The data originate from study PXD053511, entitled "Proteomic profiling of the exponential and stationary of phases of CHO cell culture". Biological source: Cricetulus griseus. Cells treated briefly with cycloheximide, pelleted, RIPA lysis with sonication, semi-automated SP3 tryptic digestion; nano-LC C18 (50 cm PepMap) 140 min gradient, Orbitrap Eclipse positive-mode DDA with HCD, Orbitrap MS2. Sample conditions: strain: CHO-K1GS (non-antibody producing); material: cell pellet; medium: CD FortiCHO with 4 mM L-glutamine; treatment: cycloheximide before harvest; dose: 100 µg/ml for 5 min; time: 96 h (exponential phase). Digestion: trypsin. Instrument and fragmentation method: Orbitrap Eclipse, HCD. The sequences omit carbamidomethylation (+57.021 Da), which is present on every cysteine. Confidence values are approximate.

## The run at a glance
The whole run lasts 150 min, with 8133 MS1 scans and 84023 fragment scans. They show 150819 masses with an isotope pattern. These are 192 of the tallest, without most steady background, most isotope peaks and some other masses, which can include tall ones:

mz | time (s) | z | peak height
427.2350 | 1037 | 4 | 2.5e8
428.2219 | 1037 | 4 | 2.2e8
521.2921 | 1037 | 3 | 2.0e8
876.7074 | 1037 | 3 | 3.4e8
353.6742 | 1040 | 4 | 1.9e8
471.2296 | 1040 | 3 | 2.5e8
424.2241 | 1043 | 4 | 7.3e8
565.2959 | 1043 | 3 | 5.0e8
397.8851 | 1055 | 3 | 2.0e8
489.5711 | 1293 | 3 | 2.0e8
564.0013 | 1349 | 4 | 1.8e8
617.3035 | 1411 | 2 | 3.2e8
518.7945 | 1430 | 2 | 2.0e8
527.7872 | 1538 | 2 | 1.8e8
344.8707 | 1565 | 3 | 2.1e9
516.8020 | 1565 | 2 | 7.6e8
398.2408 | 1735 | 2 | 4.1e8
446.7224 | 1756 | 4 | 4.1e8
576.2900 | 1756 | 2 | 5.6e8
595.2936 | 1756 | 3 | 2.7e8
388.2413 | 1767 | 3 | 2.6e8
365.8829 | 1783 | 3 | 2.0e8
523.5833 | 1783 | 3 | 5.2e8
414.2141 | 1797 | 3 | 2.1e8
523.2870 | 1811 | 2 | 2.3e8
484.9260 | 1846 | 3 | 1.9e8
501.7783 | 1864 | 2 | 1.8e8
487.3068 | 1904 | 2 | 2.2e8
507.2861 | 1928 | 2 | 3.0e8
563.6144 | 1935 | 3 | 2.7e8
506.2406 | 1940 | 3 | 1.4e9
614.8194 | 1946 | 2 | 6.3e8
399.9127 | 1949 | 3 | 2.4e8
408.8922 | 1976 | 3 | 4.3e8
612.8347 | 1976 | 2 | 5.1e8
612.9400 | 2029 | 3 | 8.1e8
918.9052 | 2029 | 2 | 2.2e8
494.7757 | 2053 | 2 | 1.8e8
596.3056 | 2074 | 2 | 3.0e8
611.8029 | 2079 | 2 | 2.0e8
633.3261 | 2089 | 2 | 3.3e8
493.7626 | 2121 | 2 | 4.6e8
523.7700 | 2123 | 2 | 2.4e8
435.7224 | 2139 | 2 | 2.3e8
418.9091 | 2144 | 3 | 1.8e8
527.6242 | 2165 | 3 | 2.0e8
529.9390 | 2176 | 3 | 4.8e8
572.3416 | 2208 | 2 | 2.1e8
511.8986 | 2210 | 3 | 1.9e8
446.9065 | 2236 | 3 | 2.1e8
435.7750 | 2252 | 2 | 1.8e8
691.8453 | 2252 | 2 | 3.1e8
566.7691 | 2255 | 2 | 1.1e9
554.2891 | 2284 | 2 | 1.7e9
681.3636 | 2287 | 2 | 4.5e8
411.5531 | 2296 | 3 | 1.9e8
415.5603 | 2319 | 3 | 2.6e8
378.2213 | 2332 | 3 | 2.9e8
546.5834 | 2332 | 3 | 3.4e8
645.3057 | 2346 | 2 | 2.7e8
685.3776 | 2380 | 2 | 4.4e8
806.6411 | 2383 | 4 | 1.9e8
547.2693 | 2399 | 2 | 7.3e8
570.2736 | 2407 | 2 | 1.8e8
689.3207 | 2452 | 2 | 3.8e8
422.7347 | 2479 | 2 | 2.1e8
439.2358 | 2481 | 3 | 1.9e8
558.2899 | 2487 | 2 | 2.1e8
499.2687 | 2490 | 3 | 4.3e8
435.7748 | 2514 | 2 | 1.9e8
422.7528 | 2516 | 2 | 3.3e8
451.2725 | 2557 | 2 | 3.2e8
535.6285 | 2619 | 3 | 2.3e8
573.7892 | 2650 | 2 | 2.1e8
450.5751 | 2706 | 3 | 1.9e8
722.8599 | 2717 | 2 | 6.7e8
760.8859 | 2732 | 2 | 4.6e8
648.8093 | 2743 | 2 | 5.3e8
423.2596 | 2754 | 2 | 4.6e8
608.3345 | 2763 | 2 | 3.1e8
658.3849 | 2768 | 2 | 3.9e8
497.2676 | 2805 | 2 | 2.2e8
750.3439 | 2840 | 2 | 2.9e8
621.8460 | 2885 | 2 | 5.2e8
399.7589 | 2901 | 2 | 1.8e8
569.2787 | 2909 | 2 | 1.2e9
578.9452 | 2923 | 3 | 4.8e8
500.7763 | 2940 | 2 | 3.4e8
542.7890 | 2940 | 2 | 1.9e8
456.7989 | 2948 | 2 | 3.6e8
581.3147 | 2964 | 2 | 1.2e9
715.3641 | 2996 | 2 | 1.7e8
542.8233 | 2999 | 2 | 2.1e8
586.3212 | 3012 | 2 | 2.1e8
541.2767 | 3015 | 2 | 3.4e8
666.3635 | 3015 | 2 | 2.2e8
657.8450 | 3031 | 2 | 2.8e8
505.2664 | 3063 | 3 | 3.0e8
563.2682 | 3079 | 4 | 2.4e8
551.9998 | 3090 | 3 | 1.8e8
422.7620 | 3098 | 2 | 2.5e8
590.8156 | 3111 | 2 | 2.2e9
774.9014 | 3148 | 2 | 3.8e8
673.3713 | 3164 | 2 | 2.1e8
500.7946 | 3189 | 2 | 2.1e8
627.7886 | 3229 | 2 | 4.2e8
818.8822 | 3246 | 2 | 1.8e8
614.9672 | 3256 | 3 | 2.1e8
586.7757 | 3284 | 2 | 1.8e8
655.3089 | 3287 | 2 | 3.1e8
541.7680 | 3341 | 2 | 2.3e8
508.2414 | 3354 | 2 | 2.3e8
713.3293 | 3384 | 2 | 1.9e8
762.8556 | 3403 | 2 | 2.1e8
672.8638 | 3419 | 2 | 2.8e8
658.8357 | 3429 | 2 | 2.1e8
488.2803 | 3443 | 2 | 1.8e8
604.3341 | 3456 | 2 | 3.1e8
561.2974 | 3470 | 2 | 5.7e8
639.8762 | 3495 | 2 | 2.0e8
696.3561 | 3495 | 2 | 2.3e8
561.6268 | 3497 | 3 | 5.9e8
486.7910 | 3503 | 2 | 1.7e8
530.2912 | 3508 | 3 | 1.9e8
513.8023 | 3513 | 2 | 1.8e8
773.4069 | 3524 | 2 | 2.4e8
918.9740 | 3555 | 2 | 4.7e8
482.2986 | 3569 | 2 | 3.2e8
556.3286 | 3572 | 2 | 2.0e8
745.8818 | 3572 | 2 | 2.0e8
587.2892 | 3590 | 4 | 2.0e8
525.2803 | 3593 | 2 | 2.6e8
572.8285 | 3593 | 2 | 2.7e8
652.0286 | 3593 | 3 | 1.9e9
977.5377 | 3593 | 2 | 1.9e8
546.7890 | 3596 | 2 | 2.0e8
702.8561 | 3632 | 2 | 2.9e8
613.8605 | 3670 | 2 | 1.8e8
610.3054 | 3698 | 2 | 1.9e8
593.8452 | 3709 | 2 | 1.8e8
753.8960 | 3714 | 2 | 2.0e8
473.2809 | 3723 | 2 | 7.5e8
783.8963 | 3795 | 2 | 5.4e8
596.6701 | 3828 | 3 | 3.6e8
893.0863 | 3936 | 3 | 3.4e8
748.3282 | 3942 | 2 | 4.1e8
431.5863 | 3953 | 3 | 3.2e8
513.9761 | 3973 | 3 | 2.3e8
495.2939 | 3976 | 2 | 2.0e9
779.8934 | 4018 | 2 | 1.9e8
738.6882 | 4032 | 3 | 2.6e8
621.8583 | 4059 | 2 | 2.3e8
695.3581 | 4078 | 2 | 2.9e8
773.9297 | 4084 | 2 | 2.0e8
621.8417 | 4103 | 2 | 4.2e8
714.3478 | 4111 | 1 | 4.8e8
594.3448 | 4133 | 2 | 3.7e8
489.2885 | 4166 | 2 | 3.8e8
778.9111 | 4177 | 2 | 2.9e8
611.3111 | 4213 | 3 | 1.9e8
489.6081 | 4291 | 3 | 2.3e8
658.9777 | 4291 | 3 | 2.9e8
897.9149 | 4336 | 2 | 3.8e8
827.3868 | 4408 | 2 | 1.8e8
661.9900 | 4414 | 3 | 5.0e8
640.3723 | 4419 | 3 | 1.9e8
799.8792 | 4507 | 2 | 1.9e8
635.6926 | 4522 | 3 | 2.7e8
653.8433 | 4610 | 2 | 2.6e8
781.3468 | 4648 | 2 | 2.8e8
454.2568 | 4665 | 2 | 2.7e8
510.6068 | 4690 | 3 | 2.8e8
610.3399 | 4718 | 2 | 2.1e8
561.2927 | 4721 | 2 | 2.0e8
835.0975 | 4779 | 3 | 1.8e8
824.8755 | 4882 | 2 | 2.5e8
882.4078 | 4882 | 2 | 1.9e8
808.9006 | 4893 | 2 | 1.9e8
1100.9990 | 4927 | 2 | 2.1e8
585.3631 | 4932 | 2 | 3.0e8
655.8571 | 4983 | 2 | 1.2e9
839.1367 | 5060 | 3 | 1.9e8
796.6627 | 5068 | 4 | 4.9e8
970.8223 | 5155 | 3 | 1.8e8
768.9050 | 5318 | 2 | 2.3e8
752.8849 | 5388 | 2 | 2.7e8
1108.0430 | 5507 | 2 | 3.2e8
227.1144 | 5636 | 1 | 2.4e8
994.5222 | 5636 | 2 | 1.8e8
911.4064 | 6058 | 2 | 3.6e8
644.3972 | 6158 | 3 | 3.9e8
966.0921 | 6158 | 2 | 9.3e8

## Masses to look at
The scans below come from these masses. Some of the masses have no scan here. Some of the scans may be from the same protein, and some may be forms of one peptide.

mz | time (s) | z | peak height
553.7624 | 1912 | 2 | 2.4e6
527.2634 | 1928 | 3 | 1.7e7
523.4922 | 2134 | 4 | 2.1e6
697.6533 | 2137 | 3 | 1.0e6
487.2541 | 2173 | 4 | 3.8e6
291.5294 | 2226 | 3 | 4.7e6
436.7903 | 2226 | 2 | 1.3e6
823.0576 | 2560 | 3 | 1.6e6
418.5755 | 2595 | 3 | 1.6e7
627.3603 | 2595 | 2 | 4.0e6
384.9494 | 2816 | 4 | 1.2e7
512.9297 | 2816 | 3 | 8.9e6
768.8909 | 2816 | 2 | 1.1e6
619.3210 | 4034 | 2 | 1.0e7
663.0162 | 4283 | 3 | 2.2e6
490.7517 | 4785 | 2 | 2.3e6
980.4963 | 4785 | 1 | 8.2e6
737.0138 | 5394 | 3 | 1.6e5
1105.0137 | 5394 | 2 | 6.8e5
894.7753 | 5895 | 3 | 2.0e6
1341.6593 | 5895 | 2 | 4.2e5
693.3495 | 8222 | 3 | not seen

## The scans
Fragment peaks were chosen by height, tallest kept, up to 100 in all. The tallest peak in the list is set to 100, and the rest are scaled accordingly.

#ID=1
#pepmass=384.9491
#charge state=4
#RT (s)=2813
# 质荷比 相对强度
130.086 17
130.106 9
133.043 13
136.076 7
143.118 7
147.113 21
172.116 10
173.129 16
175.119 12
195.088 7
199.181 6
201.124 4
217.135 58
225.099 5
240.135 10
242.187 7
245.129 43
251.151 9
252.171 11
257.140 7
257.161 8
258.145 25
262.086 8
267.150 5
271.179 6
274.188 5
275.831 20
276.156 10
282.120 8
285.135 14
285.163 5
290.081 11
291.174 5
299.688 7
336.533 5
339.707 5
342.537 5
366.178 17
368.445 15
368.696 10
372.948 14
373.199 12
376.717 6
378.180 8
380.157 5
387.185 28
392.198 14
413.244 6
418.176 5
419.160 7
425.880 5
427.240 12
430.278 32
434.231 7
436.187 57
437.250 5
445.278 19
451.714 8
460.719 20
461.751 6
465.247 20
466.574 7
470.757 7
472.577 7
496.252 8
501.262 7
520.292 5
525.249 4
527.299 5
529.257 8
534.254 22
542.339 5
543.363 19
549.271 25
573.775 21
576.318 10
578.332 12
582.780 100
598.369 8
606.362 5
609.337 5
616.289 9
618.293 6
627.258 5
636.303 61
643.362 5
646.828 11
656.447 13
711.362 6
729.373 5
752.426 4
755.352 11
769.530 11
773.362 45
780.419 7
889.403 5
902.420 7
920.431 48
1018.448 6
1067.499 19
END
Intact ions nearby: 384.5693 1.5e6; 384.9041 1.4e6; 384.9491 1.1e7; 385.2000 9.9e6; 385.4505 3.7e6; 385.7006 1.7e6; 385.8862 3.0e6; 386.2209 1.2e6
What each peak is:
147.113,y1 +K
276.156,y2 +E
436.187,y3 +C
549.271,y4 +L
636.303,y5 +S
773.362,y6 +H
387.185,y6^2+
920.431,y7 +F
460.719,y7^2+
1067.499,y8 +F
534.254,y8^2+
582.780,y9^2+ +P
646.828,y10^2+ +K
245.129,b2 +MI
130.086,y1-NH3
258.145,y2-H2O
418.176,y3-H2O
419.160,y3-NH3
618.293,y5-H2O
755.352,y6-H2O
378.180,y6-H2O^2+
902.420,y7-H2O
451.714,y7-H2O^2+
525.249,y8-H2O^2+
573.775,y9-H2O^2+
217.135,a2
173.129,int. SL-CO
201.124,int. SL
225.099,int. HS
242.187,int. IK
257.140,int. FH-CO
262.086,int. CE-CO
285.135,int. FH
290.081,int. CE
392.198,int. PFF
520.292,int. KPFF
529.257,int. PFFH
616.289,int. PFFHS
729.373,int. PFFHSL
133.043,imm(C(cam))
Peptide matches:
1. MIKPFFHSLCEK - confident, 99%
Apparently also in the isolation window: TSGHLLLGVVR (3+), giving y1 175.119, y2 274.188, y4 430.278, b5 496.252, y5 543.363, b6 609.337, y6 656.447, y7 769.530

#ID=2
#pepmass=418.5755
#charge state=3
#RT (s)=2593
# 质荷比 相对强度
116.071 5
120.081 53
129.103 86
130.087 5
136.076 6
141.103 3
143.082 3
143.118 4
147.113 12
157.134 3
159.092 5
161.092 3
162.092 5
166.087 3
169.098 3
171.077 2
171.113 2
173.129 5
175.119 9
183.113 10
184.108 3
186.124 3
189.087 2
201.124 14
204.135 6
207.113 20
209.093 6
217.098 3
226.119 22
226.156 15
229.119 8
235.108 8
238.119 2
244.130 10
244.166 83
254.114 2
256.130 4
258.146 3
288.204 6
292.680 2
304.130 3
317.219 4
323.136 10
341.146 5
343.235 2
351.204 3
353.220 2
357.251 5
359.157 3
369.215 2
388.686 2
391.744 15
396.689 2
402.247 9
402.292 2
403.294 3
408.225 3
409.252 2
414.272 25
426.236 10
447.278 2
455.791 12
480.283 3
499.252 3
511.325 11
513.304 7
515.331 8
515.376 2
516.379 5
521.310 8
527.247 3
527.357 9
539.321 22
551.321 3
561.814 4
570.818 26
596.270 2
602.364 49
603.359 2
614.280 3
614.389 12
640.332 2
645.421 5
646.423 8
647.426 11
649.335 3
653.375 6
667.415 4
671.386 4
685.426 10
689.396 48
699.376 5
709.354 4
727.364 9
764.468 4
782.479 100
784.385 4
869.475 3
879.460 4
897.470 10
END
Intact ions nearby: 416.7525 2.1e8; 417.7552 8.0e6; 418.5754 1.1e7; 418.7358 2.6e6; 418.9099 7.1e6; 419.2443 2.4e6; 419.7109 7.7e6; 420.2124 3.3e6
What each peak is:
147.113,y1 +K
244.166,y2 +P
357.251,y3 +L
414.272,y4 +G
527.357,y5 +L
614.389,y6 +S
685.426,y7 +A
782.479,y8 +P
391.744,y8^2+
455.791,y9^2+ +K
513.304,y10^2+ +D
570.818,y11^2+ +D
229.119,b2 +LD
640.332,b6
727.364,b7 +S
897.470,b9 +LG
129.103,y1-H2O
130.087,y1-NH3
226.156,y2-H2O
667.415,y7-H2O
764.468,y8-H2O
447.278,y9-NH3^2+
561.814,y11-H2O^2+
709.354,b7-H2O
879.460,b9-H2O
201.124,a2
869.475,a9
238.119,int. PAS-H2O
256.130,int. PAS
258.146,int. SLG
359.157,int. DDK
369.215,int. PASL
426.236,int. PASLG
539.321,int. PASLGL
Peptide matches:
1. LDDKPASLGLPK - confident, 99%

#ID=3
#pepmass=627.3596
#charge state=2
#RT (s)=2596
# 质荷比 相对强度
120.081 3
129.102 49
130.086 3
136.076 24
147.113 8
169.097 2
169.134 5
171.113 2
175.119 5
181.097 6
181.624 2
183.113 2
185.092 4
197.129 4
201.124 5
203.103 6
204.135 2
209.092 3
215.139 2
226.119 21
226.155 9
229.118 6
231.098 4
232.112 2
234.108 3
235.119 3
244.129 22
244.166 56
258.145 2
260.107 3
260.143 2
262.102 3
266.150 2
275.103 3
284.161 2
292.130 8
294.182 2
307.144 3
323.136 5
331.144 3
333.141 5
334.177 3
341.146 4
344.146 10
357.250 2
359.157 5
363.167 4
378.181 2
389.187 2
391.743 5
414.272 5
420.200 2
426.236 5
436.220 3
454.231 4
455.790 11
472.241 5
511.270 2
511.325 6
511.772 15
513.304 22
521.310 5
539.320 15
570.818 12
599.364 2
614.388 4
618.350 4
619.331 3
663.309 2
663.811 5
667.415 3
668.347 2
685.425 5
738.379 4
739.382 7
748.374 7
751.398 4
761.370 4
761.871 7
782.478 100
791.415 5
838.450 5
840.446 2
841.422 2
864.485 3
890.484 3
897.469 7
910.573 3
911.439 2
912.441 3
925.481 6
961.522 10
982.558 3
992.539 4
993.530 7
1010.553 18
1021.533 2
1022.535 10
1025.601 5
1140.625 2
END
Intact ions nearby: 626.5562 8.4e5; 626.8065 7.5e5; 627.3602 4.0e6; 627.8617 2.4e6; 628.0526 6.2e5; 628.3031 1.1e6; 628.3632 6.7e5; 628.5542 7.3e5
Same neutral mass as scan 2, in a different charge state and at about the same time. Shared peaks include scan 2's y4, y6, y7, y8, y8^2+, y9^2+, y10^2+ and y11^2+.
What each peak is:
147.113,y1 +K
244.166,y2 +P
357.250,y3 +L
414.272,y4 +G
614.388,y6 +SL
685.425,y7 +A
782.478,y8 +P
391.743,y8^2+
910.573,y9 +K
455.790,y9^2+
1025.601,y10 +D
513.304,y10^2+
1140.625,y11 +D
570.818,y11^2+
229.118,b2 +LD
344.146,b3 +D
472.241,b4 +K
840.446,b8
897.469,b9 +G
1010.553,b10 +L
129.102,y1-H2O
130.086,y1-NH3
226.155,y2-H2O
667.415,y7-H2O
454.231,b4-H2O
992.539,b10-H2O
993.530,b10-NH3
201.124,a2
982.558,a10
618.350,precursor-H2O^2+
169.097,int. PA
171.113,int. LG
244.129,int. DK
258.145,int. SLG
359.157,int. DDK
426.236,int. PASLG
539.320,int. PASLGL
Peptide matches:
1. LDDKPASLGLPK - confident, 99%

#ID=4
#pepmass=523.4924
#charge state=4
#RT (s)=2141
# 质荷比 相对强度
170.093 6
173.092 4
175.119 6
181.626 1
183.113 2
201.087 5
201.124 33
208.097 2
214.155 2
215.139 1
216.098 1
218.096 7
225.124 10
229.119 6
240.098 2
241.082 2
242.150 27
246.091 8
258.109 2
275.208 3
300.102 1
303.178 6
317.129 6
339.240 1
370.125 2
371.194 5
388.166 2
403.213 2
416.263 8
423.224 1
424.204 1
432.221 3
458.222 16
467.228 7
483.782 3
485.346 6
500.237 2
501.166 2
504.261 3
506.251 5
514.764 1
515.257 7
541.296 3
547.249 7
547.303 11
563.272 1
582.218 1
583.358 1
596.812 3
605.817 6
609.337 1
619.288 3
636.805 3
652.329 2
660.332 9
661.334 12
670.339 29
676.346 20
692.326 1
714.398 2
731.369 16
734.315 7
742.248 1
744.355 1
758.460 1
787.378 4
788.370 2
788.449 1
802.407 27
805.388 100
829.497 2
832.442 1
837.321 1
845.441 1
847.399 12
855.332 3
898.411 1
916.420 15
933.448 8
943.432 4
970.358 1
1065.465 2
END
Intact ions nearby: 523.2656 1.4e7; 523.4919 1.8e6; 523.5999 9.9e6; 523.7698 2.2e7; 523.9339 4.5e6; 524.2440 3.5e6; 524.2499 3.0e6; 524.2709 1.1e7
What each peak is:
609.337,y5
563.272,y9^2+
636.805,y10^2+ +F
744.355,y12^2+ +SQ
916.420,y15^2+ +SQE
692.326,y11-NH3^2+
Peptide matches:
1. ASTSQESQFTDHYPDHLK - fairly confident, 90%
Apparently also in the isolation window: LQEEMLQR (2+), giving y1 175.119, b2 242.150, y2 303.178, b3 371.194, y3 416.263, b4 500.237, y4 547.303, y5 676.346, y6 805.388, y7 933.448

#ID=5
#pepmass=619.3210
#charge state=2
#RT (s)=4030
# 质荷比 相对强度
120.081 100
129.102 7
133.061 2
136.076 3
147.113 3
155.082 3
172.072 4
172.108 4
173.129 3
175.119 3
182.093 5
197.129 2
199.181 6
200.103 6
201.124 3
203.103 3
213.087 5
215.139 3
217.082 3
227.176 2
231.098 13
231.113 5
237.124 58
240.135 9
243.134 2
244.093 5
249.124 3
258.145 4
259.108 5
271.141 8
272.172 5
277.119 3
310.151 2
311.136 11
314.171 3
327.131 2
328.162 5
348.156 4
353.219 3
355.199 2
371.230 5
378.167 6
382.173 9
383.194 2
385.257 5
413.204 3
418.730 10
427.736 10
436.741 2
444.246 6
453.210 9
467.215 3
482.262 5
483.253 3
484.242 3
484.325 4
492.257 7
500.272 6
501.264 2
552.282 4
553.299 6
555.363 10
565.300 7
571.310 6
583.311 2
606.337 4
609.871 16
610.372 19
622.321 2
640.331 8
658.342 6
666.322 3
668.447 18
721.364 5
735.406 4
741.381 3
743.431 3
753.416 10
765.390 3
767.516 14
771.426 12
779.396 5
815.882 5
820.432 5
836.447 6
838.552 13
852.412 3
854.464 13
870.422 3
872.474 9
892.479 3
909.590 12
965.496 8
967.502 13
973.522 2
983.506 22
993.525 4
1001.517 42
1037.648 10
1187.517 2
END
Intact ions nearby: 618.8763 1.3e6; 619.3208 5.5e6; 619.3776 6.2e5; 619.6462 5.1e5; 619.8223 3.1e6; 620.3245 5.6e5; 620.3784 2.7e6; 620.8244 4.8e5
What each peak is:
237.124,y2 +FA
467.215,y4 +TE
258.145,b2 +EK
371.230,b3 +L
500.272,b4 +E
571.310,b5 +A
658.342,b6 +S
771.426,b7 +I
872.474,b8 +T
436.741,b8^2+
1001.517,b9 +E
501.264,b9^2+
348.156,y3-H2O
240.135,b2-H2O
353.219,b3-H2O
482.262,b4-H2O
553.299,b5-H2O
640.331,b6-H2O
753.416,b7-H2O
854.464,b8-H2O
427.736,b8-H2O^2+
983.506,b9-H2O
492.257,b9-H2O^2+
743.431,a7
973.522,a9
173.129,int. SI-CO
197.129,int. IT-H2O
201.124,int. SI
203.103,int. TE-CO
213.087,int. TE-H2O
215.139,int. IT
231.098,int. TE
243.134,int. LE
249.124,int. EF-CO
259.108,int. EF-H2O
277.119,int. EF
314.171,int. LEA
378.167,int. TEF
120.081,imm(F)
Peptide matches:
1. EKLEASITEFA - confident, 99%
Apparently also in the isolation window: DQTIVDPFSSK (2+), giving y1 147.113, b2 244.093, y5 565.300, y7 779.396, y8 892.479, y9 993.525

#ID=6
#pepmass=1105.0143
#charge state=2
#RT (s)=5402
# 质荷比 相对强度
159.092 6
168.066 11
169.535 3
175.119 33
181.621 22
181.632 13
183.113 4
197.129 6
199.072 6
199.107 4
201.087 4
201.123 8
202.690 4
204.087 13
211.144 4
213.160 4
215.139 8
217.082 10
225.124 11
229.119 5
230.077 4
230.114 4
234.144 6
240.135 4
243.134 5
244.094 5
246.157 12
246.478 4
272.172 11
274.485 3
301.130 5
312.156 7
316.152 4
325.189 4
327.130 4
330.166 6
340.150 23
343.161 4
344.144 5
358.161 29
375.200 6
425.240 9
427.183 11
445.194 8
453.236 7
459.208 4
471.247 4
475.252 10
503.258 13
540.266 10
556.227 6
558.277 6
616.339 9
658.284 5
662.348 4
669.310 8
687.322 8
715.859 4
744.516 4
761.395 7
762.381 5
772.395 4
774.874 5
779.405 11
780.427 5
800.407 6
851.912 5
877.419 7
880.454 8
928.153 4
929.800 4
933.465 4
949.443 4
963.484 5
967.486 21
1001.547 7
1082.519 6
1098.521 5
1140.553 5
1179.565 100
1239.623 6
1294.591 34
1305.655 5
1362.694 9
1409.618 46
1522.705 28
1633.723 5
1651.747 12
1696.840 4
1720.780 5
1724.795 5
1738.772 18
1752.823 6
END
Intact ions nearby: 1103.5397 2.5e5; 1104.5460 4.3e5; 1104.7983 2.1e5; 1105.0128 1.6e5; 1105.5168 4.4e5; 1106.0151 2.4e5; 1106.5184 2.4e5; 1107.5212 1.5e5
What each peak is:
175.119,y1 +R
246.157,y2 +A
375.200,y3 +E
503.258,y4 +Q
616.339,y5 +L
779.405,y6 +Y
880.454,y7 +T
967.486,y8 +S
1082.519,y9 +D
1179.565,y10 +P
1294.591,y11 +D
1409.618,y12 +D
1522.705,y13 +L
1651.747,y14 +E
1738.772,y15 +S
243.134,b2 +EL
358.161,b3 +D
471.247,b4 +L
558.277,b5 +S
687.322,b6 +E
800.407,b7 +L
761.395,y6-H2O
762.381,y6-NH3
1633.723,y14-H2O
1720.780,y15-H2O
225.124,b2-H2O
340.150,b3-H2O
453.236,b4-H2O
540.266,b5-H2O
669.310,b6-H2O
215.139,a2
330.166,a3
183.113,int. LS-H2O
199.072,int. SE-H2O
201.087,int. EA
201.123,int. LS
217.082,int. SE
229.119,int. LD
316.152,int. DLS
344.144,int. LDD
445.194,int. DLSE
Peptide matches:
1. ELDLSELDDPDSTYLQEAR - confident, 99%

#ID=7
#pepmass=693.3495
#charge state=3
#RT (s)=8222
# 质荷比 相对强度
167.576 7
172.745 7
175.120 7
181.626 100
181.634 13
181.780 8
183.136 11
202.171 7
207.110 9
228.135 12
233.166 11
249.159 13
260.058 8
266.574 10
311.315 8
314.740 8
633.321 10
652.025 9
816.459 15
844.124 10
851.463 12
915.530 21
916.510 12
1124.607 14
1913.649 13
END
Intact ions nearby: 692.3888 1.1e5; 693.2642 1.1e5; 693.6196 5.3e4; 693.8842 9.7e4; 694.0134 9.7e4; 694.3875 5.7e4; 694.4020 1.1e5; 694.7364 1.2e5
What each peak is: -
Peptide matches: unidentified

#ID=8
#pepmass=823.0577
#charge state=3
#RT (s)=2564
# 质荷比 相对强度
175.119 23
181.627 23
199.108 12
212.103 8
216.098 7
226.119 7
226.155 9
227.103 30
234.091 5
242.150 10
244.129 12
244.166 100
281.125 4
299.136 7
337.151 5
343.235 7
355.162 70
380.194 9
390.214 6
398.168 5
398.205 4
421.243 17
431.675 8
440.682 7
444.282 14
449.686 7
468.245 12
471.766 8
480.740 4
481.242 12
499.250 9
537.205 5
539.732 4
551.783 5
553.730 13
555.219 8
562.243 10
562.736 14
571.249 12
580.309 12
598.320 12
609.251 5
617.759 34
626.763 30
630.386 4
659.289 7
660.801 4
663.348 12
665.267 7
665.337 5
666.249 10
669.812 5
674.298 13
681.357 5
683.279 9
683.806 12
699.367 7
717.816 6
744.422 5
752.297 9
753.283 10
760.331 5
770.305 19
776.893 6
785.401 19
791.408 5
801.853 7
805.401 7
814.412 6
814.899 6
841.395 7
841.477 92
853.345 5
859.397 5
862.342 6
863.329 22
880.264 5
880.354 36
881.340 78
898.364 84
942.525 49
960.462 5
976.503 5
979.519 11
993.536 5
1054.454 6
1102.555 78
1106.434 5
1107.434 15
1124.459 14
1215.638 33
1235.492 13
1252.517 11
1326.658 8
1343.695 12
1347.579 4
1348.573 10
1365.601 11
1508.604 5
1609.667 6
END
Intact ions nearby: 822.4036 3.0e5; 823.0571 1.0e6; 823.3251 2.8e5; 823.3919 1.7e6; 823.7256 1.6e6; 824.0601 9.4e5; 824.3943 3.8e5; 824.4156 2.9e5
What each peak is:
244.166,y2 +PK
343.235,y3 +V
444.282,y4 +T
630.386,y6 +SV
744.422,y7 +N
841.477,y8 +P
421.243,y8^2+
942.525,y9 +T
471.766,y9^2+
1102.555,y10 +C
551.783,y10^2+
1215.638,y11 +L
1343.695,y12 +Q
785.401,y14^2+ +PE
216.098,b2 +QS
555.219,b5 +SDH
683.279,b6 +Q
770.305,b7 +S
898.364,b8 +Q
449.686,b8^2+
1124.459,b10 +PE
562.736,b10^2+
1252.517,b11 +Q
626.763,b11^2+
1365.601,b12 +L
226.155,y2-H2O
663.348,y12-H2O^2+
776.893,y14-NH3^2+
537.205,b5-H2O
665.267,b6-H2O
666.249,b6-NH3
752.297,b7-H2O
753.283,b7-NH3
880.354,b8-H2O
881.340,b8-NH3
440.682,b8-H2O^2+
1107.434,b10-NH3
553.730,b10-H2O^2+
1235.492,b11-NH3
617.759,b11-H2O^2+
1348.573,b12-NH3
674.298,b12-H2O^2+
1508.604,b13-NH3
1609.667,b14-NH3
1054.454,b19-NH3^2+
199.108,int. TP
212.103,int. PN
226.119,int. QP
227.103,int. PE
242.150,int. QL
281.125,int. PNS-H2O
299.136,int. PNS
337.151,int. QPE-H2O
355.162,int. QPE
398.205,int. PNSV
468.245,int. PEQL
499.250,int. PNSVT
598.320,int. PNSVTV
Peptide matches:
1. QSSDHQSQPEQLCTPNSVTVPK - confident, 99%

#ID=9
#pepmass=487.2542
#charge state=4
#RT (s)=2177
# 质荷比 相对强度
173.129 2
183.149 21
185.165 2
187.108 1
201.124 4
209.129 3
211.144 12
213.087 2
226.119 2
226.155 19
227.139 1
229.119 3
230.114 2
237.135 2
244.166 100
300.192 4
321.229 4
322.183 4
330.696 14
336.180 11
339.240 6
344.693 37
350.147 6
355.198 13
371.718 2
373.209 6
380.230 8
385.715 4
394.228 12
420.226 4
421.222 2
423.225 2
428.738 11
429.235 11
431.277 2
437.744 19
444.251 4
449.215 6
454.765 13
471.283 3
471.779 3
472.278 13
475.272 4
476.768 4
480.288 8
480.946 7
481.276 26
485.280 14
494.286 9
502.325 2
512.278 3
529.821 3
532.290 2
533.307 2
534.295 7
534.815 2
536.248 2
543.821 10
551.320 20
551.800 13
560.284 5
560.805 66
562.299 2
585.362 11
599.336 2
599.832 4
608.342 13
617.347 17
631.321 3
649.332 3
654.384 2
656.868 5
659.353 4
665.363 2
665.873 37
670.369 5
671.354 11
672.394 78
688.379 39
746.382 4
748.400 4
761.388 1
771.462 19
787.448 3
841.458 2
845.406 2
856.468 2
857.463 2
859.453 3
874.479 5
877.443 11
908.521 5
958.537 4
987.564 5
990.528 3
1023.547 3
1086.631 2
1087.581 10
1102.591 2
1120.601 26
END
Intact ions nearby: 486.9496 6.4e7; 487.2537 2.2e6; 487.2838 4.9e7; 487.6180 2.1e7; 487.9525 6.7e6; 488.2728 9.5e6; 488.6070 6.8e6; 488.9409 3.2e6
What each peak is:
244.166,y2 +PK
373.209,y3 +E
187.108,y3^2+
472.278,y4 +V
688.379,b6
344.693,b6^2+
226.155,y2-H2O
227.139,y2-NH3
355.198,y3-H2O
670.369,b6-H2O
671.354,b6-NH3
336.180,b6-NH3^2+
649.332,precursor^3+
300.192,int. IVS
Peptide matches:
1. RVTFPSDEDIVSGAVEPK - tentative, 60%

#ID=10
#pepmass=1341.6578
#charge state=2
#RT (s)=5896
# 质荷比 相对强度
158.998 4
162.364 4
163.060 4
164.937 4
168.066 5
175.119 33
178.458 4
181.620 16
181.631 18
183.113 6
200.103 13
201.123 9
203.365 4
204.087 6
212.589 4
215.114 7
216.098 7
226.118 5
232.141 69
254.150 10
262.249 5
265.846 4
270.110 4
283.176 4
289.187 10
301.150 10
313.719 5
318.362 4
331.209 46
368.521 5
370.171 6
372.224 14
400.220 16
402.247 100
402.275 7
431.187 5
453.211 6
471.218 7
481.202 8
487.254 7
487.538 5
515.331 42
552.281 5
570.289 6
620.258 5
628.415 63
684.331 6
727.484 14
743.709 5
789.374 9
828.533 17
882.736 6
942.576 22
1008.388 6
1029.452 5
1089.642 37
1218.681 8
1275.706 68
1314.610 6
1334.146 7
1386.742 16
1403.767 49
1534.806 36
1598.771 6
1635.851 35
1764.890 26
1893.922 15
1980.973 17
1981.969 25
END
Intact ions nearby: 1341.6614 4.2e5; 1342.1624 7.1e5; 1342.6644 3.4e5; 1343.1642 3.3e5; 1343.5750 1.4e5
What each peak is:
175.119,y1 +R
232.141,y2 +G
331.209,y3 +V
402.247,y4 +A
515.331,y5 +L
628.415,y6 +L
727.484,y7 +V
828.533,y8 +T
942.576,y9 +N
1089.642,y10 +F
1218.681,y11 +E
1275.706,y12 +G
1403.767,y13 +Q
1534.806,y14 +M
1635.851,y15 +T
1764.890,y16 +E
1980.973,y18 +SE
201.123,b2 +VT
400.220,b4 +AQ
487.254,b5 +S
789.374,b8 +TNS
215.114,y2-NH3
1386.742,y13-NH3
183.113,b2-H2O
254.150,b3-H2O
570.289,b6-H2O
684.331,b7-H2O
1029.452,b10-H2O
372.224,a4
200.103,int. AQ
216.098,int. QS
301.150,int. TAQ
431.187,int. QSTN
1981.969,y18 isotope
Peptide matches:
1. VTAQSTNSEETMQGEFNTVLLAVGR - confident, 99%

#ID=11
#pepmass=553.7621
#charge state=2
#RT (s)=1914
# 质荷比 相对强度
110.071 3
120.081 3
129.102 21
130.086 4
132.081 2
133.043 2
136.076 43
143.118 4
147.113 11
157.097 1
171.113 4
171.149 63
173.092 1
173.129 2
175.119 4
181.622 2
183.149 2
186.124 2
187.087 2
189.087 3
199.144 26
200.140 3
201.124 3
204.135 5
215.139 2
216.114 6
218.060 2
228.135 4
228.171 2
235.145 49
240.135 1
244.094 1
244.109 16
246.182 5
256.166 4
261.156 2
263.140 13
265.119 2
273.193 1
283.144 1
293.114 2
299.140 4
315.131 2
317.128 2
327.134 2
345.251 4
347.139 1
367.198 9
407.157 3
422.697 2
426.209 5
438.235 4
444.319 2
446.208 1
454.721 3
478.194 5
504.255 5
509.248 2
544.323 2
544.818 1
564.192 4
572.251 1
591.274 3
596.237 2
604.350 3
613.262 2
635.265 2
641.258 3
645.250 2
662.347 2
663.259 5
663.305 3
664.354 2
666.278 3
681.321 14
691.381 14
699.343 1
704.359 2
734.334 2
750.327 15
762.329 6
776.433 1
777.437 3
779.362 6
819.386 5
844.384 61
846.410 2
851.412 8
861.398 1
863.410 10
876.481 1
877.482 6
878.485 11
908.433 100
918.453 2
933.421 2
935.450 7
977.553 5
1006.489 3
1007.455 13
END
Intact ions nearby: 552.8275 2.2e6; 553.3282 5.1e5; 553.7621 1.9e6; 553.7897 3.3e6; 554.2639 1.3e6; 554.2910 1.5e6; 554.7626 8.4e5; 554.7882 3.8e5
What each peak is:
147.113,y1 +K
204.135,y2 +G
367.198,y3 +Y
438.235,y4 +A
681.321,y6 +EN
844.384,y7 +Y
422.697,y7^2+
1007.455,y8 +Y
263.140,b2 +VY
129.102,y1-H2O
130.086,y1-NH3
186.124,y2-H2O
663.305,y6-H2O
235.145,a2
315.131,int. ENA
407.157,int. YEN
478.194,int. YENA
136.076,imm(Y)
Peptide matches:
1. VYYENAYGK - confident, 99%
Apparently also in the isolation window: VVGCSCVVVK (2+), giving b2 199.144, y2 246.182, b3 256.166, y3 345.251, y4 444.319, y5 604.350, b6 663.259, y6 691.381, b7 762.329, y7 851.412, b8 861.398, y8 908.433

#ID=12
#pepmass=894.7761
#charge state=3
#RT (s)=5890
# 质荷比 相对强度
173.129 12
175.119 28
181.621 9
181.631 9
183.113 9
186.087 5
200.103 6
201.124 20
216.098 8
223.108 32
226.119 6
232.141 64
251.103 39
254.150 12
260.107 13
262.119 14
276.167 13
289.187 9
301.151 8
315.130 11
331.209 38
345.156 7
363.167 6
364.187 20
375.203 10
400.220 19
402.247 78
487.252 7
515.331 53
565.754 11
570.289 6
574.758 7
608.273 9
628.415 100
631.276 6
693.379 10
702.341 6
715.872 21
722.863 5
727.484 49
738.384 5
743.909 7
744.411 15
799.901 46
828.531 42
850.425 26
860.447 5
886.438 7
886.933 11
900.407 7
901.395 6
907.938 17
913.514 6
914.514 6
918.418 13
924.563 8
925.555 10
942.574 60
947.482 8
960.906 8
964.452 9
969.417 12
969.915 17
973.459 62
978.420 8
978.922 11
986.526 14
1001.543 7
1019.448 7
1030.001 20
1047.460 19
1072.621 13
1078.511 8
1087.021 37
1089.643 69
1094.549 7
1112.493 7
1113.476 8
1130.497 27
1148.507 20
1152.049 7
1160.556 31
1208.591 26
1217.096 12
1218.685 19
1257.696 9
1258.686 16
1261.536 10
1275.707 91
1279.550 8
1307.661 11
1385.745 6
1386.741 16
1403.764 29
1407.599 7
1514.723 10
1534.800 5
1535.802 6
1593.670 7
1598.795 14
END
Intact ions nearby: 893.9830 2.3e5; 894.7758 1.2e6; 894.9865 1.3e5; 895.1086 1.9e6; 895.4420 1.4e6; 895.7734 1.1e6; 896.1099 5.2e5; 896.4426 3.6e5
Same neutral mass as scan 10, at another charge and at about the same time. Shared peaks include scan 10's y7, y8, y9, y10, y11, y12, y13 and y14.
What each peak is:
175.119,y1 +R
232.141,y2 +G
331.209,y3 +V
402.247,y4 +A
515.331,y5 +L
628.415,y6 +L
727.484,y7 +V
828.531,y8 +T
942.574,y9 +N
1089.643,y10 +F
1218.685,y11 +E
1275.707,y12 +G
1403.764,y13 +Q
1534.800,y14 +M
947.482,y17^2+ +EET
201.124,b2 +VT
400.220,b4 +AQ
487.252,b5 +S
702.341,b7 +TN
918.418,b9 +SE
1047.460,b10 +E
1148.507,b11 +T
1279.550,b12 +M
1407.599,b13 +Q
1593.670,b15 +GE
924.563,y9-H2O
925.555,y9-NH3
1072.621,y10-NH3
1257.696,y12-H2O
1258.686,y12-NH3
1385.745,y13-H2O
1386.741,y13-NH3
693.379,y13-H2O^2+
183.113,b2-H2O
254.150,b3-H2O
570.289,b6-H2O
900.407,b9-H2O
901.395,b9-NH3
1130.497,b11-H2O
1261.536,b12-H2O
173.129,a2
186.087,int. QG
200.103,int. AQ
216.098,int. QS
260.107,int. MQ
262.119,int. FN
301.151,int. TAQ
315.130,int. QGE
345.156,int. FNT-H2O
363.167,int. FNT
1535.802,y14 isotope
Peptide matches:
1. VTAQSTNSEETMQGEFNTVLLAVGR - confident, 99%
Apparently also in the isolation window: SYLFNIMDTPGHVNFSDEVTAGLR (3+), giving b2 251.103, b3 364.187, b6 738.384, y8 860.447, y10 1094.549, y11 1208.591, y12 1307.661, y15 1598.795

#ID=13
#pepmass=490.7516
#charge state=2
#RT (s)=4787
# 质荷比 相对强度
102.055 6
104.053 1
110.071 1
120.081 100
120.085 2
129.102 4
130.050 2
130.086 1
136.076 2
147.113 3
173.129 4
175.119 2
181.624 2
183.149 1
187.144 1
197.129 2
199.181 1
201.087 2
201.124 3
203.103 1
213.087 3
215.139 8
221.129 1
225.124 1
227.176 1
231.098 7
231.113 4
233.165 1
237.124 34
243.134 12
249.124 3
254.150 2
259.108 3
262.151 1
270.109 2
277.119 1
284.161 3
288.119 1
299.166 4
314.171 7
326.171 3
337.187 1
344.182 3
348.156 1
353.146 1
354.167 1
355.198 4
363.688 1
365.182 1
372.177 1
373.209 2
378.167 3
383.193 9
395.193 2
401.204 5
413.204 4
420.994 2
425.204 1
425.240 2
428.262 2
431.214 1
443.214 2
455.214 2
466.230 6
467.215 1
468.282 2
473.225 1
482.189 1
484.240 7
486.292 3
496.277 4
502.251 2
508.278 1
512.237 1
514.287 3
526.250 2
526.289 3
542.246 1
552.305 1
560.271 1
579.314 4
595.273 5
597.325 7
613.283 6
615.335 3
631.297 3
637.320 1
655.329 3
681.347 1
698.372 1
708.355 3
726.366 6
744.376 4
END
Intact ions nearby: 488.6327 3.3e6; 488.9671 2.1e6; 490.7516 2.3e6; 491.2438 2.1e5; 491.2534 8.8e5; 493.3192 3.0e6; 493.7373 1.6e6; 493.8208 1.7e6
Compared with scan 5, this peptide measures about 257.14 Da lighter. The peaks in common include scan 5's y2 and y4. Moved by the same mass: that scan's b4 to 243.134 (b2 here), b5 to 314.171 (b3 here), b6 to 401.204 (b4 here), b7 to 514.287 (b5 here), b8 to 615.335 (b6 here).
What each peak is:
237.124,y2 +FA
467.215,y4 +TE
243.134,b2 +LE
314.171,b3 +A
401.204,b4 +S
514.287,b5 +I
615.335,b6 +T
744.376,b7 +E
348.156,y3-H2O
225.124,b2-H2O
383.193,b4-H2O
496.277,b5-H2O
597.325,b6-H2O
726.366,b7-H2O
215.139,a2
373.209,a4
486.292,a5
173.129,int. SI-CO
201.087,int. EA
201.124,int. SI
203.103,int. TE-CO
213.087,int. TE-H2O
231.098,int. TE
249.124,int. EF-CO
259.108,int. EF-H2O
270.109,int. EAS-H2O
277.119,int. EF
288.119,int. EAS
326.171,int. ITE-H2O
344.182,int. ITE
378.167,int. TEF
431.214,int. SITE
102.055,imm(E)
120.081,imm(F)
Peptide matches:
1. LEASITEFA - confident, 99%

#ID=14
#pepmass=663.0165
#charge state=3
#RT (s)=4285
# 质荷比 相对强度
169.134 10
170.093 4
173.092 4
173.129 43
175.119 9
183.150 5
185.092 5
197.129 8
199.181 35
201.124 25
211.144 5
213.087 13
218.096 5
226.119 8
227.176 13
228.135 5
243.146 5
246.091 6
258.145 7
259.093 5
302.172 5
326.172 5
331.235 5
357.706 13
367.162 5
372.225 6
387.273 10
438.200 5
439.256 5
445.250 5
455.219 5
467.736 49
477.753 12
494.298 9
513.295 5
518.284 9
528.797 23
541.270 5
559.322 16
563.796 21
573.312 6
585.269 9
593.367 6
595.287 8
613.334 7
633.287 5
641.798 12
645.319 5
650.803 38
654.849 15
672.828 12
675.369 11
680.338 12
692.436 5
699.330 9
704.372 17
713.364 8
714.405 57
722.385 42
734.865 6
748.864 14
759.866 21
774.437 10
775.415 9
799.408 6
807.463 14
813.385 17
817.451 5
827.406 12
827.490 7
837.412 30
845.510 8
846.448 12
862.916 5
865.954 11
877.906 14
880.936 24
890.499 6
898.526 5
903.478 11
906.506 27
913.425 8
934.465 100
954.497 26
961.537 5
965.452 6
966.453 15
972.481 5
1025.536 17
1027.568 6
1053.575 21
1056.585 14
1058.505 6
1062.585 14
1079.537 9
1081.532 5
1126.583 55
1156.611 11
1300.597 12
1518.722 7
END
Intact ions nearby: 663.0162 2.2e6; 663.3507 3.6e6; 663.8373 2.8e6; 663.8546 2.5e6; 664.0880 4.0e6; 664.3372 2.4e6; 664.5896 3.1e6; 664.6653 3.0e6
What each peak is:
175.119,y1 +R
387.273,y3 +VL
559.322,y5 +GD
722.385,y6 +Y
837.412,y7 +D
934.465,y8 +P
467.736,y8^2+
1081.532,y9 +F
541.270,y9^2+
1518.722,y14
759.866,y14^2+
880.936,y16^2+ +NK
227.176,b2 +LI
906.506,b9
1053.575,b10 +F
704.372,y6-H2O
817.451,b8-H2O
518.284,b10-H2O^2+
734.865,b14-NH3^2+
199.181,a2
367.162,int. PGPD
438.200,int. PGPDA
585.269,int. PGPDAF
Peptide matches:
1. LINKPGPDAFPDYGDVLR - confident, 99%
Apparently also in the isolation window: TVTAM(ox)DVVYALK (2+), giving b2 201.124, b3 302.172, y3 331.235, y4 494.298, y5 593.367, y6 692.436, y7 807.463, y8 954.497, y9 1025.536, y10 1126.583

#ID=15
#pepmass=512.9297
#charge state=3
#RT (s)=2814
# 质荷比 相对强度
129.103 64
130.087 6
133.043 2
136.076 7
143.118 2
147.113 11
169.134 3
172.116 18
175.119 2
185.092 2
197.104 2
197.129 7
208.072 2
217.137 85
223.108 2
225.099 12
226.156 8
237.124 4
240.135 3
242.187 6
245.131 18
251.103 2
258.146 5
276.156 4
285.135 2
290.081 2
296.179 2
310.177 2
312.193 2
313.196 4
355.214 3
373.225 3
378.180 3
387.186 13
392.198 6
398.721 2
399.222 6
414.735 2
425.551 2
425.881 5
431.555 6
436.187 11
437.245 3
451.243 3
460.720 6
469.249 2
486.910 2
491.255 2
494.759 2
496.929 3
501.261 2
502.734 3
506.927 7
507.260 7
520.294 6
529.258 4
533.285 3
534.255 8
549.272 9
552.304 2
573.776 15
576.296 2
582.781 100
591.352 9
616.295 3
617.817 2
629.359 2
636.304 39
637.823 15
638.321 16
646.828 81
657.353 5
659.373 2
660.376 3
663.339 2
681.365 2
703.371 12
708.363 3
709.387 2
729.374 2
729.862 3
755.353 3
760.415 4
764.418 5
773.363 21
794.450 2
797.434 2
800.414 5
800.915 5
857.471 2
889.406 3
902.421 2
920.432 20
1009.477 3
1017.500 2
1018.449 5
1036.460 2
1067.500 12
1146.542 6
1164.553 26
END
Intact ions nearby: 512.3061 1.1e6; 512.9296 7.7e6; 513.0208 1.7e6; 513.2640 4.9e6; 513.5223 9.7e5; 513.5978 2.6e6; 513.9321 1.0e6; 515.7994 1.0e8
The same neutral mass as scan 1, at another charge and at about the same time. Recurring here: that scan's y6, y6^2+, y7, y7^2+, y8, y8^2+, y9^2+ and y10^2+.
What each peak is:
147.113,y1 +K
276.156,y2 +E
436.187,y3 +C
549.272,y4 +L
636.304,y5 +S
773.363,y6 +H
387.186,y6^2+
920.432,y7 +F
460.720,y7^2+
1067.500,y8 +F
534.255,y8^2+
1164.553,y9 +P
582.781,y9^2+
646.828,y10^2+ +K
431.555,y10^3+
703.371,y11^2+ +I
469.249,y11^3+
245.131,b2 +MI
373.225,b3 +K
764.418,b6 +PFF
451.243,b7^2+ +H
494.759,b8^2+ +S
129.103,y1-H2O
130.087,y1-NH3
258.146,y2-H2O
755.353,y6-H2O
378.180,y6-H2O^2+
902.421,y7-H2O
1146.542,y9-H2O
573.776,y9-H2O^2+
637.823,y10-H2O^2+
638.321,y10-NH3^2+
355.214,b3-H2O
217.137,a2
506.927,precursor-H2O^3+
197.104,int. HS-CO
225.099,int. HS
226.156,int. KP
242.187,int. IK
285.135,int. FH
290.081,int. CE
392.198,int. PFF
520.294,int. KPFF
529.258,int. PFFH
729.374,int. PFFHSL
133.043,imm(C(cam))
507.260,precursor-H2O^3+ isotope
Peptide matches:
1. MIKPFFHSLCEK - confident, 99%

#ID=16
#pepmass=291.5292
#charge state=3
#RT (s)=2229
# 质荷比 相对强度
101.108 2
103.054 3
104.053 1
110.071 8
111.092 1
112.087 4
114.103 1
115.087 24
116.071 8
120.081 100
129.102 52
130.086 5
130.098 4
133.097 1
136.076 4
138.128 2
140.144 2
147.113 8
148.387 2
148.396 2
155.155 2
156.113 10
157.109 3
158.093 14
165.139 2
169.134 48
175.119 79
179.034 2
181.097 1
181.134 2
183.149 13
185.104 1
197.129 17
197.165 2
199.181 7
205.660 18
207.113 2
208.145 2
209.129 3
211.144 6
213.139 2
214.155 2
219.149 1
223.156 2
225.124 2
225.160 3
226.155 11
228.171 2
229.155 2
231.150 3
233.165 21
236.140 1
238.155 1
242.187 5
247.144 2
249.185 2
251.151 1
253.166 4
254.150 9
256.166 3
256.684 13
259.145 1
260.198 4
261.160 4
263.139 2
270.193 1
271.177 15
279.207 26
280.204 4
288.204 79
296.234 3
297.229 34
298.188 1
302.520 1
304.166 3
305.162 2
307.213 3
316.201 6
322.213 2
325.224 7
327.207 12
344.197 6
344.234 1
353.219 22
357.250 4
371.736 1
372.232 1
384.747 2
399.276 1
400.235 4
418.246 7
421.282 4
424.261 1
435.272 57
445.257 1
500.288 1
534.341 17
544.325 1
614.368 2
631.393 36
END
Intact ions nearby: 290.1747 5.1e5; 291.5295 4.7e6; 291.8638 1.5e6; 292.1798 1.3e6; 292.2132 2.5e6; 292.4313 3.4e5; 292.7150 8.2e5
What each peak is:
175.119,y1 +R
288.204,y2 +I
435.272,y3 +F
534.341,y4 +V
631.393,y5 +P
316.201,y5^2+
242.187,b2 +LK
157.109,y1-H2O
158.093,y1-NH3
270.193,y2-H2O
271.177,y2-NH3
418.246,y3-NH3
614.368,y5-NH3
371.736,y6-NH3^2+
225.160,b2-NH3
322.213,b3-NH3
421.282,b4-NH3
211.144,b4-NH3^2+
169.134,int. PV-CO
197.129,int. PV
219.149,int. VF-CO
226.155,int. KP
233.165,int. FI-CO
247.144,int. VF
261.160,int. FI
325.224,int. KPV
344.197,int. PVF
101.108,imm(K)
112.087,imm(R-NH3)
120.081,imm(F)
Peptide matches:
1. LKPVFIR - confident, 98%

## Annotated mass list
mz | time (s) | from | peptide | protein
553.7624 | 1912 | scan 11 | VYYENAYGK | Thioredoxin reductase 1, cytoplasmic (A0A8C2M8P0)
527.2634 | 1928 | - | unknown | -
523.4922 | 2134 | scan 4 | ASTSQESQFTDHYPDHLK | Coiled-coil domain containing 59 (A0A061IFS1)
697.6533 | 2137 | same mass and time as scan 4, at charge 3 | ASTSQESQFTDHYPDHLK | Coiled-coil domain containing 59 (A0A061IFS1)
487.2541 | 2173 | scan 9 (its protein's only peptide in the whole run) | RVTFPSDEDIVSGAVEPK (uncertain) | Ppp1r37, if the peptide is right (rests on one peptide)
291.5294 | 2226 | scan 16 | LKPVFIR | Mfap1
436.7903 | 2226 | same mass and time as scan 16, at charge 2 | LKPVFIR | Mfap1
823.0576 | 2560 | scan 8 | QSSDHQSQPEQLCTPNSVTVPK | Coiled-coil domain containing 59 (A0A061IFS1)
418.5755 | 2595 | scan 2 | LDDKPASLGLPK | Set
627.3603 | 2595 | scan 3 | LDDKPASLGLPK | Set
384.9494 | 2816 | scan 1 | MIKPFFHSLCEK | Txn
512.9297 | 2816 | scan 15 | MIKPFFHSLCEK | Txn
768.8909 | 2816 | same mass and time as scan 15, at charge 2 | MIKPFFHSLCEK | Txn
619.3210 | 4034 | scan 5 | EKLEASITEFA | Txn
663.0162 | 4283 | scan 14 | LINKPGPDAFPDYGDVLR | Daxx
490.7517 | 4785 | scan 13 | LEASITEFA | Txn
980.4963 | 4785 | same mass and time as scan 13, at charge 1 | LEASITEFA | Txn
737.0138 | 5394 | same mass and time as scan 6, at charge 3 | ELDLSELDDPDSTYLQEAR | Daxx
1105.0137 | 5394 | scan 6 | ELDLSELDDPDSTYLQEAR | Daxx
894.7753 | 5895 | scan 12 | VTAQSTNSEETMQGEFNTVLLAVGR | Thioredoxin reductase 1, cytoplasmic (A0A8C2M8P0)
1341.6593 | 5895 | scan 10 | VTAQSTNSEETMQGEFNTVLLAVGR | Thioredoxin reductase 1, cytoplasmic (A0A8C2M8P0)
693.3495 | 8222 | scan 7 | unknown | -

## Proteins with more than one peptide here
- Scans 1, 5, 13 and 15: 3 peptides of Thioredoxin (Txn, A0A8C2LND3). These scans cover residues 37-48 and 95-105 of its 105 residues.
- Scans 4 and 8: 2 peptides of Coiled-coil domain containing 59 (LOC100765463, A0A061IFS1). These scans cover residues 77-94 and 139-160 of its 238 residues.
- Scans 6 and 14: 2 peptides of Death domain-associated protein 6 (Daxx, A0A9J7F0T6). These scans cover residues 209-227 and 274-291 of its 710 residues.
- Scans 10, 11 and 12: 2 peptides of Thioredoxin reductase 1, cytoplasmic (A0A8C2M8P0). These scans cover residues 263-271 and 407-431 of its 635 residues.